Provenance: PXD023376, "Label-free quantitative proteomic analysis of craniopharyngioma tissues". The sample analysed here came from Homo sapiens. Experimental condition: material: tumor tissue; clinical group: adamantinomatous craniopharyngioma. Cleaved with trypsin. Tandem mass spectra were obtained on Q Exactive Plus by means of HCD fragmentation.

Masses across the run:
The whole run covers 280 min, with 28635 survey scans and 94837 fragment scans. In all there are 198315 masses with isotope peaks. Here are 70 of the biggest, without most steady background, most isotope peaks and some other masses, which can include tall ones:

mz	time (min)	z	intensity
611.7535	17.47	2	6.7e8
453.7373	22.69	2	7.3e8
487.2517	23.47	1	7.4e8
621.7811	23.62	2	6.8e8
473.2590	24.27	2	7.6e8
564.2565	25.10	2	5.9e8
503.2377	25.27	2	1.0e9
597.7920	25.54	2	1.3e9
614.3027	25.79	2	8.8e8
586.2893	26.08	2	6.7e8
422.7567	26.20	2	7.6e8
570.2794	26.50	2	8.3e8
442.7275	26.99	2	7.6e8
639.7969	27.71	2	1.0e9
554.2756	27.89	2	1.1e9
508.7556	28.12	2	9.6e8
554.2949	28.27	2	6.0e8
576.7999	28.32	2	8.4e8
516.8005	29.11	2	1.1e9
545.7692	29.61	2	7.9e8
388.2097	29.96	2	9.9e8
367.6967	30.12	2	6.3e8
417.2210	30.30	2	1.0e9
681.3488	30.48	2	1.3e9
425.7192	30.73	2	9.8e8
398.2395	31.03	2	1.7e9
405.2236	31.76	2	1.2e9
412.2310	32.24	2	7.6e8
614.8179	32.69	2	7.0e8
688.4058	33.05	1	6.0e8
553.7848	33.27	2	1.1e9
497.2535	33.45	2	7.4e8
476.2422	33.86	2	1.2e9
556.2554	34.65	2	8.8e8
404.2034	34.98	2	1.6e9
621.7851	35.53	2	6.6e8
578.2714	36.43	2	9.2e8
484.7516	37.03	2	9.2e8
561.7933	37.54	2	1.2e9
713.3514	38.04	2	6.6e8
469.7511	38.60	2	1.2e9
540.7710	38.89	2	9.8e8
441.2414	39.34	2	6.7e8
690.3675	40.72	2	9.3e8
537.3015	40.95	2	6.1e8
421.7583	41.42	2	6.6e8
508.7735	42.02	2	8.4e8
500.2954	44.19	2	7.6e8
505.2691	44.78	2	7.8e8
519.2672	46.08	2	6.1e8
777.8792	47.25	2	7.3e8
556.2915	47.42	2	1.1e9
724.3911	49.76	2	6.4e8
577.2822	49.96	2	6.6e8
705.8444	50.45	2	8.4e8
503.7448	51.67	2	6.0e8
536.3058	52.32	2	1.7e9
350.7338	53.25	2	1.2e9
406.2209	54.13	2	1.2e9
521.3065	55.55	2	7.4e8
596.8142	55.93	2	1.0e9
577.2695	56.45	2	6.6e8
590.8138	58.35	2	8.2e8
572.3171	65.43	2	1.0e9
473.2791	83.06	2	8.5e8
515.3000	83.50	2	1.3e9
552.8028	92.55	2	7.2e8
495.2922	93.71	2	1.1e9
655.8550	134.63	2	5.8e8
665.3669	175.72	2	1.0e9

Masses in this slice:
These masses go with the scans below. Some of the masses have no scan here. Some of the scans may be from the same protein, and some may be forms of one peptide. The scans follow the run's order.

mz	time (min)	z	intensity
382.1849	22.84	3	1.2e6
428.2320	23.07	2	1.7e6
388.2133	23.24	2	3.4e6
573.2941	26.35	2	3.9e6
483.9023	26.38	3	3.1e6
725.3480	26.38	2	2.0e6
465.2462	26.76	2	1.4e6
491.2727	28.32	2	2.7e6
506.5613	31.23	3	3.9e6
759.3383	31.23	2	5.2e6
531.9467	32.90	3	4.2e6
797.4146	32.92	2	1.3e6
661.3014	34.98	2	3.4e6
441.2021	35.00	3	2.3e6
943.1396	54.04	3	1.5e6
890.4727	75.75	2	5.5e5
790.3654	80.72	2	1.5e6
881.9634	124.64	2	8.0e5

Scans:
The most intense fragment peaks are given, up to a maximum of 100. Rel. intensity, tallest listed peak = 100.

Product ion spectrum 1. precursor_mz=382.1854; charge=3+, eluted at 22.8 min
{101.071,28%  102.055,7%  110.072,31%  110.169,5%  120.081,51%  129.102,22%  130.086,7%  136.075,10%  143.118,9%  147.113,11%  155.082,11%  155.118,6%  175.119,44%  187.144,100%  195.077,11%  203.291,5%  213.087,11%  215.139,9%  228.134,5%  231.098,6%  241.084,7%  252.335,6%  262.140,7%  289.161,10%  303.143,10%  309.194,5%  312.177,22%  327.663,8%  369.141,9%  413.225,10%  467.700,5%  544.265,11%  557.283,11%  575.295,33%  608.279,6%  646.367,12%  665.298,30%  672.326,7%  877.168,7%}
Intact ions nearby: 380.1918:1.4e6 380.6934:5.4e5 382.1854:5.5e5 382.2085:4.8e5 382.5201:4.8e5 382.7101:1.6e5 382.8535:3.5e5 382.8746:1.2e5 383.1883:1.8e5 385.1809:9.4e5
Best candidate: TIEEQMTHR (99%)
Source protein: Isoform 3 of Dystonin (DST, Q03001-3)
Peak annotations: {"imm(Q)": 101.071, "imm(E)": 102.055, "imm(H)": 110.072, "y1": 175.119, "a2": 187.144, "b2": 215.139, "y2": 312.177, "y5-H2O(2+)": 327.663, "y3": 413.225, "y4": 544.265, "y5": 672.326}

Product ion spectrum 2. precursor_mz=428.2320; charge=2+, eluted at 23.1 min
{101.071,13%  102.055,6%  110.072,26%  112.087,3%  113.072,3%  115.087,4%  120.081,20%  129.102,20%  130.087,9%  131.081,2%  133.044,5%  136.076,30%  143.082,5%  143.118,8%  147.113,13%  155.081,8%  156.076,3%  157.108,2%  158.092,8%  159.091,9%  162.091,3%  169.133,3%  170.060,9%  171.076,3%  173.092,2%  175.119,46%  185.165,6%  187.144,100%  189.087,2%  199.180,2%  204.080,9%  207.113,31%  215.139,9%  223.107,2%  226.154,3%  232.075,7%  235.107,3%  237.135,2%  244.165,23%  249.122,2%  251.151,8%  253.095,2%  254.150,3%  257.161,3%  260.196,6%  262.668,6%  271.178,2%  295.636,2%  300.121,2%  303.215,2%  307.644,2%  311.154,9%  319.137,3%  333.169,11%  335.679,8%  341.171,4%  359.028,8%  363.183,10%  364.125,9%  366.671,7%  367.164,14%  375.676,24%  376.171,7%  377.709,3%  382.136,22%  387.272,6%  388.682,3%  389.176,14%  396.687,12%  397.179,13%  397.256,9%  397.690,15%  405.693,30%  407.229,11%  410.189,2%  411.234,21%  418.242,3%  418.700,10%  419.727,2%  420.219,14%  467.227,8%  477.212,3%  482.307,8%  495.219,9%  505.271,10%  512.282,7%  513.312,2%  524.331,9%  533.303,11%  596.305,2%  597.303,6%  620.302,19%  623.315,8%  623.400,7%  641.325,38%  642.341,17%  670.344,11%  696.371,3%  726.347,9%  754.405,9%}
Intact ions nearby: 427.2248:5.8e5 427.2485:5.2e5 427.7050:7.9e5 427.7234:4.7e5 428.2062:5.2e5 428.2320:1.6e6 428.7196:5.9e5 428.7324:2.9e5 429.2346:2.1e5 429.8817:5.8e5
Best candidate: TLEDHLK (99%)
Source protein: Isoform 3 of Dystonin (DST, Q03001-3)
Peak annotations: {"imm(E)": 102.055, "imm(H)": 110.072, "y1-H2O": 129.102, "y1-NH3": 130.087, "y1": 147.113, "a2": 187.144, "b2": 215.139, "y2": 260.196, "int(EDH-H2O)": 364.125, "y6(2+)": 377.709, "int(EDH)": 382.136, "y3": 397.256, "int(LEDH)": 495.219, "y4": 512.282, "y5-H2O": 623.315, "y5": 641.325, "y6": 754.405}

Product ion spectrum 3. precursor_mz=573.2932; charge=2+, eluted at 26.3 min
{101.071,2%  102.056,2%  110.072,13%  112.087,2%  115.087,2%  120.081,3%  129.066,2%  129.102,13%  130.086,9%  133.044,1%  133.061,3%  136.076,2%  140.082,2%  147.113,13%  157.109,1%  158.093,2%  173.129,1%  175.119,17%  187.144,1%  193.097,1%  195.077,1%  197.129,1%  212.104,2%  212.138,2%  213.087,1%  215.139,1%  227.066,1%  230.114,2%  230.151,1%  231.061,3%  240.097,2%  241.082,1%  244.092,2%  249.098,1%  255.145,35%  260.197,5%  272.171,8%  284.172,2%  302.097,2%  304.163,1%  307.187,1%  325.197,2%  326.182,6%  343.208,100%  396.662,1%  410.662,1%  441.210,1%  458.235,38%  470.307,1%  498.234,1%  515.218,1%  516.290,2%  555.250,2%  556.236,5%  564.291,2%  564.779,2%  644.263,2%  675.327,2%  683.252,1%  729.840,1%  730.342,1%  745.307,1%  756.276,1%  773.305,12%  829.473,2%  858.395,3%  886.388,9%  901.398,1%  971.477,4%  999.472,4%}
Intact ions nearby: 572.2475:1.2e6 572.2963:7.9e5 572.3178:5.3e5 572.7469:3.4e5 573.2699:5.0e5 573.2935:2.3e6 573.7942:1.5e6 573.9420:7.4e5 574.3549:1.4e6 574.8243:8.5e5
Best candidate: RDNEEELLK (98%)
Source protein: Isoform 3 of Dystonin (DST, Q03001-3)
Peak annotations: {"imm(E)": 102.056, "imm(R-NH3)": 112.087, "y1-H2O": 129.102, "y1-NH3": 130.086, "y1": 147.113, "y2": 260.197, "b4": 515.218, "precursor-H2O(2+)": 564.291, "precursor-NH3(2+)": 564.779, "b5": 644.263, "a6": 745.307, "b6-NH3": 756.276, "b6": 773.305, "a7": 858.395, "b7": 886.388, "a8": 971.477, "b8": 999.472}

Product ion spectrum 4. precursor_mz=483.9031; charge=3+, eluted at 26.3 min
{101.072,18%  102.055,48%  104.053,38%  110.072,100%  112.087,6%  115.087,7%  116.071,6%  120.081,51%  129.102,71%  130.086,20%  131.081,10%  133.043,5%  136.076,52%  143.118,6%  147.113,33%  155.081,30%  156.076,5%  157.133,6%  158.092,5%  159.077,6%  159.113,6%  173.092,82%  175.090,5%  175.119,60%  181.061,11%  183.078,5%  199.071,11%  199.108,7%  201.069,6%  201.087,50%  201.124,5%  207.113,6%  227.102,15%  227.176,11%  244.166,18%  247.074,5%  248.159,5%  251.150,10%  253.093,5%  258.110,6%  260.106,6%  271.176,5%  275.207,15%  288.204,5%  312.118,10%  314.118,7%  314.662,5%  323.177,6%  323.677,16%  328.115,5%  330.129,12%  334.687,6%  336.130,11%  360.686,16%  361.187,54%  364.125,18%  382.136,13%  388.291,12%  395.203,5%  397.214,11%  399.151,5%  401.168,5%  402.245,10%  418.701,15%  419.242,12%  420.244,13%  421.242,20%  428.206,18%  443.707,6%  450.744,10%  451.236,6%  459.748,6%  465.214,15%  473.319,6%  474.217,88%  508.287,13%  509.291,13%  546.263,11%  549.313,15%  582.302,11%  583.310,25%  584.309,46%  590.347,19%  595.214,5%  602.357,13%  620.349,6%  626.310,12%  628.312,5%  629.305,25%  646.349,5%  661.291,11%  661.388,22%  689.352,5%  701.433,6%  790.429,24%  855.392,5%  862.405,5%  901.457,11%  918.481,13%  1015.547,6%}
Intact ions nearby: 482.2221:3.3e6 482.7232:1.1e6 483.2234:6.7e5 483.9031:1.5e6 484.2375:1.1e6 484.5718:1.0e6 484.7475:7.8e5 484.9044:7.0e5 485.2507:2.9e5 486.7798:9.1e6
Best candidate: AEEAMQEASDLKK (99%)
Source protein: Isoform 3 of Dystonin (DST, Q03001-3)
Peak annotations: {"imm(Q)": 101.072, "imm(E)": 102.055, "imm(M)": 104.053, "y1-H2O": 129.102, "y1-NH3": 130.086, "y1": 147.113, "a2": 173.092, "b2-H2O": 183.078, "b2": 201.087, "y2": 275.207, "b3-H2O": 312.118, "b3": 330.129, "y3": 388.291, "b4": 401.168, "y8-H2O(2+)": 450.744, "y8-NH3(2+)": 451.236, "y8(2+)": 459.748, "y5": 590.347, "y6": 661.388, "y7": 790.429, "y8-NH3": 901.457, "y8": 918.481}

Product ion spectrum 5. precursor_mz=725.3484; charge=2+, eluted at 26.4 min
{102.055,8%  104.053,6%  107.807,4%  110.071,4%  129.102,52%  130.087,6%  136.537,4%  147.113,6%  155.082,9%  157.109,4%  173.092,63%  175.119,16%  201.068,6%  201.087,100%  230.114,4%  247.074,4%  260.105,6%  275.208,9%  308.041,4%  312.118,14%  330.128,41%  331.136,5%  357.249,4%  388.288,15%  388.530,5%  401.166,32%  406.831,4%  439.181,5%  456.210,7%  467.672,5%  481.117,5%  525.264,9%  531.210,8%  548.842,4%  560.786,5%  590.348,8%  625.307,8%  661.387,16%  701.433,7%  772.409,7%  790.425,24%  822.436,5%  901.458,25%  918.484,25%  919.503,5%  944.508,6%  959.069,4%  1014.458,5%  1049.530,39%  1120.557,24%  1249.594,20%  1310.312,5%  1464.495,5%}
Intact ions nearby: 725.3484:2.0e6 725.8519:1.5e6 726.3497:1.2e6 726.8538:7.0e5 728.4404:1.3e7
Same neutral mass as scan 4, at another charge and at about the same time. The peaks in common include scan 4's b4, y1, y2, y3, y5, y6, y7 and y8.
Best candidate: AEEAMQEASDLKK (99%)
Source protein: Isoform 3 of Dystonin (DST, Q03001-3)
Peak annotations: {"imm(E)": 102.055, "imm(M)": 104.053, "y1-H2O": 129.102, "y1-NH3": 130.087, "y1": 147.113, "a2": 173.092, "b2": 201.087, "int(MQ)": 260.105, "y2": 275.208, "b3-H2O": 312.118, "b3": 330.128, "y3": 388.288, "b4": 401.166, "y9(2+)": 525.264, "y10(2+)": 560.786, "y5": 590.348, "y11(2+)": 625.307, "y6": 661.387, "y7-H2O": 772.409, "y7": 790.425, "y8-NH3": 901.458, "y8": 918.484, "y9": 1049.530, "y10": 1120.557, "y11": 1249.594}

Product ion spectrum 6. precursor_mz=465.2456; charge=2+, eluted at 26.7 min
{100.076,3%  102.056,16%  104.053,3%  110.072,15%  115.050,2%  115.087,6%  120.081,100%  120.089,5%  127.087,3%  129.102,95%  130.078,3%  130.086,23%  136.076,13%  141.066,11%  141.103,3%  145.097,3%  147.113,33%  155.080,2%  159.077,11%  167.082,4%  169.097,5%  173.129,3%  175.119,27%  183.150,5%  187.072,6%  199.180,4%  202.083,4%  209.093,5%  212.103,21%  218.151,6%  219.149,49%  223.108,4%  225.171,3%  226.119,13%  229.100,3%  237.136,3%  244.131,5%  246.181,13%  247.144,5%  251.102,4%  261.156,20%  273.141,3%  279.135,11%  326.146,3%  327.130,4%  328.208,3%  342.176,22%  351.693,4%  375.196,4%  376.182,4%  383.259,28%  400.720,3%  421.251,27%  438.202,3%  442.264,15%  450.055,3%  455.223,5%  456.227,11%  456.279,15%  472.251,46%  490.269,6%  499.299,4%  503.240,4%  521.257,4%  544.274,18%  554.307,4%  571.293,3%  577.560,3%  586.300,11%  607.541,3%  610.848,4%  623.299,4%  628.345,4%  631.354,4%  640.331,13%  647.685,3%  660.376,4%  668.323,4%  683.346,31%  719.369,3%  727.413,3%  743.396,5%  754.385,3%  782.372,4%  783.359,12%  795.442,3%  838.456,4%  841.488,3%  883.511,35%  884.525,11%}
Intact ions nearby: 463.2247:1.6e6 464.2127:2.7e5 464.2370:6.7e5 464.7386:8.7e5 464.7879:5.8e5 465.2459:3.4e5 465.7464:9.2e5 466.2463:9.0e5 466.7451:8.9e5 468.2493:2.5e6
Best candidate: VFPNPNNK (99%)
Source protein: Isoform 3 of Dystonin (DST, Q03001-3)
Peak annotations: {"imm(F)": 120.081, "y1-H2O": 129.102, "y1-NH3": 130.086, "y1": 147.113, "a2": 219.149, "y2-NH3": 244.131, "b2": 247.144, "y2": 261.156, "int(NPN)": 326.146, "y6(2+)": 342.176, "y3": 375.196, "y4-NH3": 455.223, "int(FPNP)": 456.227, "y4": 472.251, "y5": 586.300, "y6": 683.346}

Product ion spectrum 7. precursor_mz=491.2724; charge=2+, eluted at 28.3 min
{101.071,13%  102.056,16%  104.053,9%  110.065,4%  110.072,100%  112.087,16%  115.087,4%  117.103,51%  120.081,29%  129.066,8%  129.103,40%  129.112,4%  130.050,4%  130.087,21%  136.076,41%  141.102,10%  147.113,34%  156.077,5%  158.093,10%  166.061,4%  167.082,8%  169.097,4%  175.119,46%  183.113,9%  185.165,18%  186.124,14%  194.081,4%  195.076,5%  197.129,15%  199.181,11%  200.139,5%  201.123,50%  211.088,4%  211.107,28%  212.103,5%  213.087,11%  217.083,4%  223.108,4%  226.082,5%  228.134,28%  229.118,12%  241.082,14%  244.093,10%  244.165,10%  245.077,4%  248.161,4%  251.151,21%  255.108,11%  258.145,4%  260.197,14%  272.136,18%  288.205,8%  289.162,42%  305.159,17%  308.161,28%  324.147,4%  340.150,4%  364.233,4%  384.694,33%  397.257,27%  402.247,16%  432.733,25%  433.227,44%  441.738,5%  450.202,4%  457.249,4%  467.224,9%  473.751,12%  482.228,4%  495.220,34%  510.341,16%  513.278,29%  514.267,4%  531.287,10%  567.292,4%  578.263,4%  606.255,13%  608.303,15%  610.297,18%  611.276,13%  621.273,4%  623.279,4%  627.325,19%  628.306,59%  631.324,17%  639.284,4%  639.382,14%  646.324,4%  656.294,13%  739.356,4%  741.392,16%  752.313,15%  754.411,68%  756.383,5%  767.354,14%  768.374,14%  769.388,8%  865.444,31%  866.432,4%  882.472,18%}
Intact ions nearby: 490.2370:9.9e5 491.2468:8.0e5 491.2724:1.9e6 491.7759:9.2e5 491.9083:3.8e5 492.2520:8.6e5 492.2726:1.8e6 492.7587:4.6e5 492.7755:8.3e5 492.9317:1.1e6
Best candidate: VQDELHLK (99%)
Source protein: Isoform 3 of Dystonin (DST, Q03001-3)
Peak annotations: {"imm(Q)": 101.071, "imm(E)": 102.056, "imm(H)": 110.072, "y1-H2O": 129.103, "y1-NH3": 130.087, "y1": 147.113, "a2": 200.139, "b2-NH3": 211.107, "b2": 228.134, "y2": 260.197, "int(LHL)": 364.233, "y3": 397.257, "y7-H2O(2+)": 432.733, "y7-NH3(2+)": 433.227, "y7(2+)": 441.738, "int(DELH)": 495.220, "y4": 510.341, "y5": 639.382, "y6": 754.411, "y7-NH3": 865.444, "y7": 882.472}

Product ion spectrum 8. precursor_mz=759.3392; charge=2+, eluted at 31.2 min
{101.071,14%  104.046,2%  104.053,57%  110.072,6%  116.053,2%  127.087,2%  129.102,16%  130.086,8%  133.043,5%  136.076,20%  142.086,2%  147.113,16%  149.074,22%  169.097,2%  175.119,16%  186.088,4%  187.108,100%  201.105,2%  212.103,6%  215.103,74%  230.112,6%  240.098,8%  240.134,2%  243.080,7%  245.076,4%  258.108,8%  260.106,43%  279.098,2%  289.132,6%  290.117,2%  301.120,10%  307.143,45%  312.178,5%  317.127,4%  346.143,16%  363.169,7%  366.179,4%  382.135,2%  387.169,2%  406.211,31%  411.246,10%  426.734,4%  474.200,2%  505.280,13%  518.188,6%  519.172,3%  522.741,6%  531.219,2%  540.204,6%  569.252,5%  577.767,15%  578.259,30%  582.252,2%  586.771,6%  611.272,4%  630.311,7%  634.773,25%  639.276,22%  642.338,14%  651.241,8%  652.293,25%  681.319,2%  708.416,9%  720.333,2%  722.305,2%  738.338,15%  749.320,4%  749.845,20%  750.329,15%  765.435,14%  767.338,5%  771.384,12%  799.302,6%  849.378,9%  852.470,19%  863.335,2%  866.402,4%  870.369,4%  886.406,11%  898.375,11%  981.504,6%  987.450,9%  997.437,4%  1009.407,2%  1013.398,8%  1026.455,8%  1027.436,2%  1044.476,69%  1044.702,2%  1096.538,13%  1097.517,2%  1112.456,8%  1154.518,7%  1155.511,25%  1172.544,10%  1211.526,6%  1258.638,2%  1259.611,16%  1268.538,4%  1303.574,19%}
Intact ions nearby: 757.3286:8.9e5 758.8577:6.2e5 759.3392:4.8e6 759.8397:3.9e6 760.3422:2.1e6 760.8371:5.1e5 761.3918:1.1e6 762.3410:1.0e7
Best candidate: DVMQGTDEHVVC[+57.0215]K (99%)
Source protein: Immunoglobulin heavy constant mu (IGHM, P01871)
Peak annotations: {"imm(Q)": 101.071, "imm(M)": 104.053, "imm(H)": 110.072, "y1-H2O": 129.102, "y1-NH3": 130.086, "imm(C(cam))": 133.043, "y1": 147.113, "int(QG)": 186.088, "a2": 187.108, "b2": 215.103, "int(DE)": 245.076, "int(MQ)": 260.106, "y2-H2O": 289.132, "y2-NH3": 290.117, "y2": 307.143, "int(MQG)": 317.127, "b3": 346.143, "int(EHV)": 366.179, "int(DEH)": 382.135, "y3": 406.211, "b4": 474.200, "y4": 505.280, "y9(2+)": 522.741, "b5": 531.219, "y10-H2O(2+)": 577.767, "y10-NH3(2+)": 578.259, "y10(2+)": 586.771, "y5": 642.338, "y11(2+)": 652.293, "precursor-H2O(2+)": 750.329, "y6": 771.384, "y7": 886.406, "y8": 987.450, "b9": 1013.398, "y9": 1044.476, "b10": 1112.456, "y10-H2O": 1154.518, "y10-NH3": 1155.511, "y10": 1172.544, "b11": 1211.526, "y11": 1303.574}
Looks chimeric with: QEYDESGPSIVHR (2+, m/z 758.85): y1 175.119, b2 258.108, y2 312.178, y3 411.246, y6 708.416, y7 765.435, y8 852.470, y9 981.504, y10 1096.538

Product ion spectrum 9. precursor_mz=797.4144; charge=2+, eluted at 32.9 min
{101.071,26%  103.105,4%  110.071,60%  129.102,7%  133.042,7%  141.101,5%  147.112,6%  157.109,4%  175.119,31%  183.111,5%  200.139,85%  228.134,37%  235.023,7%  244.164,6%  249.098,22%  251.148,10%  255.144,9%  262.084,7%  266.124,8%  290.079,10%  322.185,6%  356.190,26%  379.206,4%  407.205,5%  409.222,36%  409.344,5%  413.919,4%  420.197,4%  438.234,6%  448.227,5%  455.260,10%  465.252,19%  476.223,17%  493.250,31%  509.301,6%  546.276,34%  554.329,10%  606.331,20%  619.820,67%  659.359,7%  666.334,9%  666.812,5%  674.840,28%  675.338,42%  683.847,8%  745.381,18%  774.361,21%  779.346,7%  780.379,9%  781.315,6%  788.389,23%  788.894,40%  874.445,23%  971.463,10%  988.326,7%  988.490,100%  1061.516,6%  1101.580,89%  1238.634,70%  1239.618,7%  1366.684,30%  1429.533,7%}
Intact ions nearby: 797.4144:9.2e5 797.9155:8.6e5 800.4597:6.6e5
Best candidate: NIQHLNSQIHSFR (99%)
Source protein: Isoform 3 of Dystonin (DST, Q03001-3)
Peak annotations: {"imm(Q)": 101.071, "imm(H)": 110.071, "y1-H2O": 157.109, "y1": 175.119, "a2": 200.139, "b2": 228.134, "int(HL)": 251.148, "int(QH)": 266.124, "y2": 322.185, "b3": 356.190, "int(IQH)": 379.206, "y3": 409.222, "a4": 465.252, "b4-NH3": 476.223, "b4": 493.250, "y4": 546.276, "b5": 606.331, "y10(2+)": 619.820, "y5": 659.359, "y11-H2O(2+)": 674.840, "y11-NH3(2+)": 675.338, "y11(2+)": 683.847, "precursor-NH3(2+)": 788.894, "y7": 874.445, "y8-NH3": 971.463, "y8": 988.490, "y9": 1101.580, "y10": 1238.634, "y11": 1366.684}

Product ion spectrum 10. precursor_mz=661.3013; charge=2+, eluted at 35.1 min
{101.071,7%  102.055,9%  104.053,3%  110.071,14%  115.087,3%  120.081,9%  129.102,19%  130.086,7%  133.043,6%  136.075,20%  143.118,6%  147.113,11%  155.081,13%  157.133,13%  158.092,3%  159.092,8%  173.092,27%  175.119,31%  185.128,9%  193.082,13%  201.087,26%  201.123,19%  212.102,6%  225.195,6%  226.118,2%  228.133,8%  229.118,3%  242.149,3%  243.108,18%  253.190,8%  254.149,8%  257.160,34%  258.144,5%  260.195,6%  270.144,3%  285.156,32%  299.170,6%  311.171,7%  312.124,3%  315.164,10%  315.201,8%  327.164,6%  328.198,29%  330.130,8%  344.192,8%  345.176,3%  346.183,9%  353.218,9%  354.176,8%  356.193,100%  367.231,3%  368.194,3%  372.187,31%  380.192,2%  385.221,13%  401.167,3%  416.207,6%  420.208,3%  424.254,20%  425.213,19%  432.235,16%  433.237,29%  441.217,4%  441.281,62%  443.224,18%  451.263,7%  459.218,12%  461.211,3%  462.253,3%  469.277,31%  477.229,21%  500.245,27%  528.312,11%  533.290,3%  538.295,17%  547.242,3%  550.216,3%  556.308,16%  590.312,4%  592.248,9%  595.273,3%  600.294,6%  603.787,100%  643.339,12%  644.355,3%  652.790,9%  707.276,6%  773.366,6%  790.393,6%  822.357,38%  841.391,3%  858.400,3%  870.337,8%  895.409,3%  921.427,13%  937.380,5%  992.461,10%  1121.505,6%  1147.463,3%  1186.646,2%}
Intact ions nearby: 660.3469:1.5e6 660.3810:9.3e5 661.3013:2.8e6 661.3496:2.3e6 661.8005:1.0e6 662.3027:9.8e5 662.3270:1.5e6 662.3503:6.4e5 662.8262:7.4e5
Against scan 5, the neutral mass is about 128.09 Da lighter. Recurring here: that scan's b2, b3, b4 and y1. Moved by the same mass: scan 5's y3 to 260.195 (y2 here), y5 to 462.253 (y4 here), y6 to 533.290 (y5 here), y8 to 790.393 (y7 here), y9 to 921.427 (y8 here).
Best candidate: AEEAMQEASDLK (90%)
Source protein: Isoform 3 of Dystonin (DST, Q03001-3)
Peak annotations: {"imm(Q)": 101.071, "imm(E)": 102.055, "imm(M)": 104.053, "y1-H2O": 129.102, "y1-NH3": 130.086, "y1": 147.113, "a2": 173.092, "b2": 201.087, "y2": 260.195, "b3-H2O": 312.124, "b3": 330.130, "b4": 401.167, "y4": 462.253, "y5": 533.290, "precursor-NH3(2+)": 652.790, "y7-NH3": 773.366, "y7": 790.393, "y8": 921.427, "y9": 992.461, "y10": 1121.505}

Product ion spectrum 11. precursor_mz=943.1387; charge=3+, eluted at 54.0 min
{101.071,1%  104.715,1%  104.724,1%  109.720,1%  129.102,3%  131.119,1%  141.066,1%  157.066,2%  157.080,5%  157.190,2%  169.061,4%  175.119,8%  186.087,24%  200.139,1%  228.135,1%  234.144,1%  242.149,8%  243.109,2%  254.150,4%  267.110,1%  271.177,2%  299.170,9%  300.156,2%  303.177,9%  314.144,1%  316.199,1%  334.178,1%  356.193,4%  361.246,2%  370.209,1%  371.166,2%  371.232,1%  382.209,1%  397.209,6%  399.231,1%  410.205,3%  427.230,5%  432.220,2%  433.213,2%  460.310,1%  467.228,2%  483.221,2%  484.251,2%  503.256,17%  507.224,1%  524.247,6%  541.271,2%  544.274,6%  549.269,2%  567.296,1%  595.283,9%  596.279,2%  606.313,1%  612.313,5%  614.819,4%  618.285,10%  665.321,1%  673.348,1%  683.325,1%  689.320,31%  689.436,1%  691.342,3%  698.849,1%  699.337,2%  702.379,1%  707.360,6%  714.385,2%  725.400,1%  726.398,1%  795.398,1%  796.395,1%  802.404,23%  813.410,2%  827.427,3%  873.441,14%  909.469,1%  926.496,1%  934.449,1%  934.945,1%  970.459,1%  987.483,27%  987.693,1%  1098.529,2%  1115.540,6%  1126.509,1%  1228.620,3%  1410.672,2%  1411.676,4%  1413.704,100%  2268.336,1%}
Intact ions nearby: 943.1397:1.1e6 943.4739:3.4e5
Best candidate: AAVGYSYSSKTLSVFQAMENRMLDR selected as M+3 (80%); alternatively anything else (20%)
Source protein: Isoform 3 of Dystonin (DST, Q03001-3), if the peptide is right
Peak annotations: {"imm(Q)": 101.071, "y1": 175.119, "b3": 242.149, "a4": 271.177, "b4": 299.170, "y7(2+)": 467.228, "y8-NH3(2+)": 524.247, "b6": 549.269, "b12-NH3(2+)": 606.313, "b12(2+)": 614.819, "y5-NH3": 673.348, "b14-H2O(2+)": 698.849, "b11-NH3": 1098.529, "b11": 1115.540, "b12": 1228.620, "y11": 1410.672, "y11+i": 1411.676}

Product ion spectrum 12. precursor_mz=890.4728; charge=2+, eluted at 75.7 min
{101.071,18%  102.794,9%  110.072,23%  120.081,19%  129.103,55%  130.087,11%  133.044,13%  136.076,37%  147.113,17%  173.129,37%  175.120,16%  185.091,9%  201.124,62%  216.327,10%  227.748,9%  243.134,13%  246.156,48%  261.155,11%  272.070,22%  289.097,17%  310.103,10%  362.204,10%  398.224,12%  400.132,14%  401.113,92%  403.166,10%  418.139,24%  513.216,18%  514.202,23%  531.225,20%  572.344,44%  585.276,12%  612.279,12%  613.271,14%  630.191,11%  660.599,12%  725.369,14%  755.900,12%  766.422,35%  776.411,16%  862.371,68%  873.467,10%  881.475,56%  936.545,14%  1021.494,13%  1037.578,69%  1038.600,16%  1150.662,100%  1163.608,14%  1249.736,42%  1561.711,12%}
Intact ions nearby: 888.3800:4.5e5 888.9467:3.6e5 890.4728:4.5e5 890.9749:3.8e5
Best candidate: QC[+57.0215]ELVITGIGHPITNK (99%)
Source protein: Isoform 3 of Dystonin (DST, Q03001-3)
Peak annotations: {"a1": 101.071, "imm(H)": 110.072, "y1-H2O": 129.103, "y1-NH3": 130.087, "imm(C(cam))": 133.044, "y1": 147.113, "int(EL)": 243.134, "y2": 261.155, "b2-NH3": 272.070, "b2": 289.097, "y3": 362.204, "b3-H2O": 400.132, "b3-NH3": 401.113, "int(C[+57.0215]EL)": 403.166, "b3": 418.139, "b4-H2O": 513.216, "b4-NH3": 514.202, "b4": 531.225, "y5": 572.344, "b5-H2O": 612.279, "b5-NH3": 613.271, "b6-H2O": 725.369, "y7": 766.422, "precursor-H2O(2+)": 881.475, "y10": 1037.578, "y11": 1150.662, "y12": 1249.736}

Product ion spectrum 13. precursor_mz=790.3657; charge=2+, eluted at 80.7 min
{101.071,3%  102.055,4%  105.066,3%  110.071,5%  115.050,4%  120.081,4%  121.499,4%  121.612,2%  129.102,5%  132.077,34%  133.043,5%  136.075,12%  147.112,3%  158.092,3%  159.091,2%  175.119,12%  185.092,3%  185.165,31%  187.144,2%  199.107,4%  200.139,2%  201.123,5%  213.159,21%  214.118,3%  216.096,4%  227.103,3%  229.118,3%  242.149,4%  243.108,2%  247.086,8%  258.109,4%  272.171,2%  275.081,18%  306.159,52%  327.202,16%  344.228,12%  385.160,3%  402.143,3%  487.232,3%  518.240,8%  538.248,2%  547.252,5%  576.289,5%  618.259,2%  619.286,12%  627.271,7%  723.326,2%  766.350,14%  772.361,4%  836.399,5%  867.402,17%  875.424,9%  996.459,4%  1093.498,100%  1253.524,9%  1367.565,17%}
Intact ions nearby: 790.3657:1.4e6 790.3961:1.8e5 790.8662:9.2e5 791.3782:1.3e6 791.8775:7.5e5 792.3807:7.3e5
Best candidate: LVNC[+57.0215]PETFTPDMR (99%)
Source protein: Pyruvate dehydrogenase phosphatase regulatory subunit, mitochondrial (PDPR, Q8NCN5)
Peak annotations: {"imm(E)": 102.055, "imm(F)": 120.081, "imm(C(cam))": 133.043, "y1-NH3": 158.092, "y1": 175.119, "a2": 185.165, "int(TP)": 199.107, "b2": 213.159, "int(VN)": 214.118, "int(PE)": 227.103, "int(NC[+57.0215]-CO)": 247.086, "int(NC[+57.0215])": 275.081, "y2": 306.159, "b3": 327.202, "b4": 487.232, "y4": 518.240, "y9-H2O(2+)": 538.248, "y9(2+)": 547.252, "y10-H2O(2+)": 618.259, "y5": 619.286, "y10(2+)": 627.271, "y6": 766.350, "y7": 867.402, "y9": 1093.498, "y10": 1253.524, "y11": 1367.565}

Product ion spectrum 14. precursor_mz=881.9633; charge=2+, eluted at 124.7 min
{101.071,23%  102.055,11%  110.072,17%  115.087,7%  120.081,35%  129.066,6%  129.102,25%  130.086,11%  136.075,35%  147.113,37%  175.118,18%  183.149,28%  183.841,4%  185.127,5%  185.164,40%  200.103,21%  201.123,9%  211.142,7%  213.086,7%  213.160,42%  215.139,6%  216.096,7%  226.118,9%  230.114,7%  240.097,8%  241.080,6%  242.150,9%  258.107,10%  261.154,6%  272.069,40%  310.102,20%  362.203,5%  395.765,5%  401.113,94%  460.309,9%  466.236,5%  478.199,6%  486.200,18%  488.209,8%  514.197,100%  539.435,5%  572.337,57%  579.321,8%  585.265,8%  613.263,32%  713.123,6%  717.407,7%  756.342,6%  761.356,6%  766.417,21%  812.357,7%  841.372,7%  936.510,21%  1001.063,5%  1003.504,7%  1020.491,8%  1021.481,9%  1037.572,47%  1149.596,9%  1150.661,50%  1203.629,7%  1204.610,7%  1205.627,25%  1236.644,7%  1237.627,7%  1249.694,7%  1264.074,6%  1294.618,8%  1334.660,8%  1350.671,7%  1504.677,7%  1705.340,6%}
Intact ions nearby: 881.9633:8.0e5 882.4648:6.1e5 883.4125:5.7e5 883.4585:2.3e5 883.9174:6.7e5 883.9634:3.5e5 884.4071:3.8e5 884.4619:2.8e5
Compared with scan 12, this peptide measures about 17.02 Da lighter. The peaks in common include scan 12's y1, y2, y3, y5, y7, y10 and y11. Moved by the same mass: that scan's b3 to 401.113, b4 to 514.197.
Best candidate: [-17.0265]-QC[+57.0215]ELVITGIGHPITNK (99%)
Source protein: Isoform 3 of Dystonin (DST, Q03001-3)
Peak annotations: {"imm(Q)": 101.071, "imm(E)": 102.055, "imm(H)": 110.072, "y1-H2O": 129.102, "y1-NH3": 130.086, "y1": 147.113, "int(PI-CO)": 183.149, "int(LV-CO)": 185.164, "int(PI)": 211.142, "int(LV)": 213.160, "int(IT)": 215.139, "int(TN)": 216.096, "y2": 261.154, "b2": 272.069, "y3": 362.203, "b3": 401.113, "a4": 486.200, "b4": 514.197, "y5": 572.337, "a5": 585.265, "b5": 613.263, "y7": 766.417, "y9": 936.510, "y10": 1037.572, "y11": 1150.661}

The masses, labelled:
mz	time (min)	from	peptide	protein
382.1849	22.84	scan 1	TIEEQMTHR	DST
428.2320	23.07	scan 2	TLEDHLK	DST
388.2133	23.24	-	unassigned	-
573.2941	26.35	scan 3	RDNEEELLK	DST
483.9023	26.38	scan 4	AEEAMQEASDLKK	DST
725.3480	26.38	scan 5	AEEAMQEASDLKK	DST
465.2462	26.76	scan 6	VFPNPNNK	DST
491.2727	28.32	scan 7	VQDELHLK	DST
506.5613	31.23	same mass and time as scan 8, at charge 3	DVMQGTDEHVVC[+57.0215]K	IGHM
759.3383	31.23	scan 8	DVMQGTDEHVVC[+57.0215]K	IGHM
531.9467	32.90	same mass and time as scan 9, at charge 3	NIQHLNSQIHSFR	DST
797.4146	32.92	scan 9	NIQHLNSQIHSFR	DST
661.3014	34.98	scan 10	AEEAMQEASDLK	DST
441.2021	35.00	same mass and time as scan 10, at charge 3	AEEAMQEASDLK	DST
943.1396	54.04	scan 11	AAVGYSYSSKTLSVFQAMENRMLDR selected as M+3 (uncertain)	DST, if the peptide is right
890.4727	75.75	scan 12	QC[+57.0215]ELVITGIGHPITNK	DST
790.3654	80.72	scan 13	LVNC[+57.0215]PETFTPDMR	PDPR
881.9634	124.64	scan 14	[-17.0265]-QC[+57.0215]ELVITGIGHPITNK	DST

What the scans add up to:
- Scans 1, 2, 3, 4, 5, 6, 7, 9, 10, 12 and 14: 9 peptides of Isoform 3 of Dystonin (DST, Q03001-3). These scans cover residues 1251-1257, 1281-1289, 1452-1464, 1500-1512, 1719-1735, 2291-2298 and 2519-2534 of its 2649 residues. Scan 11 may belong here too.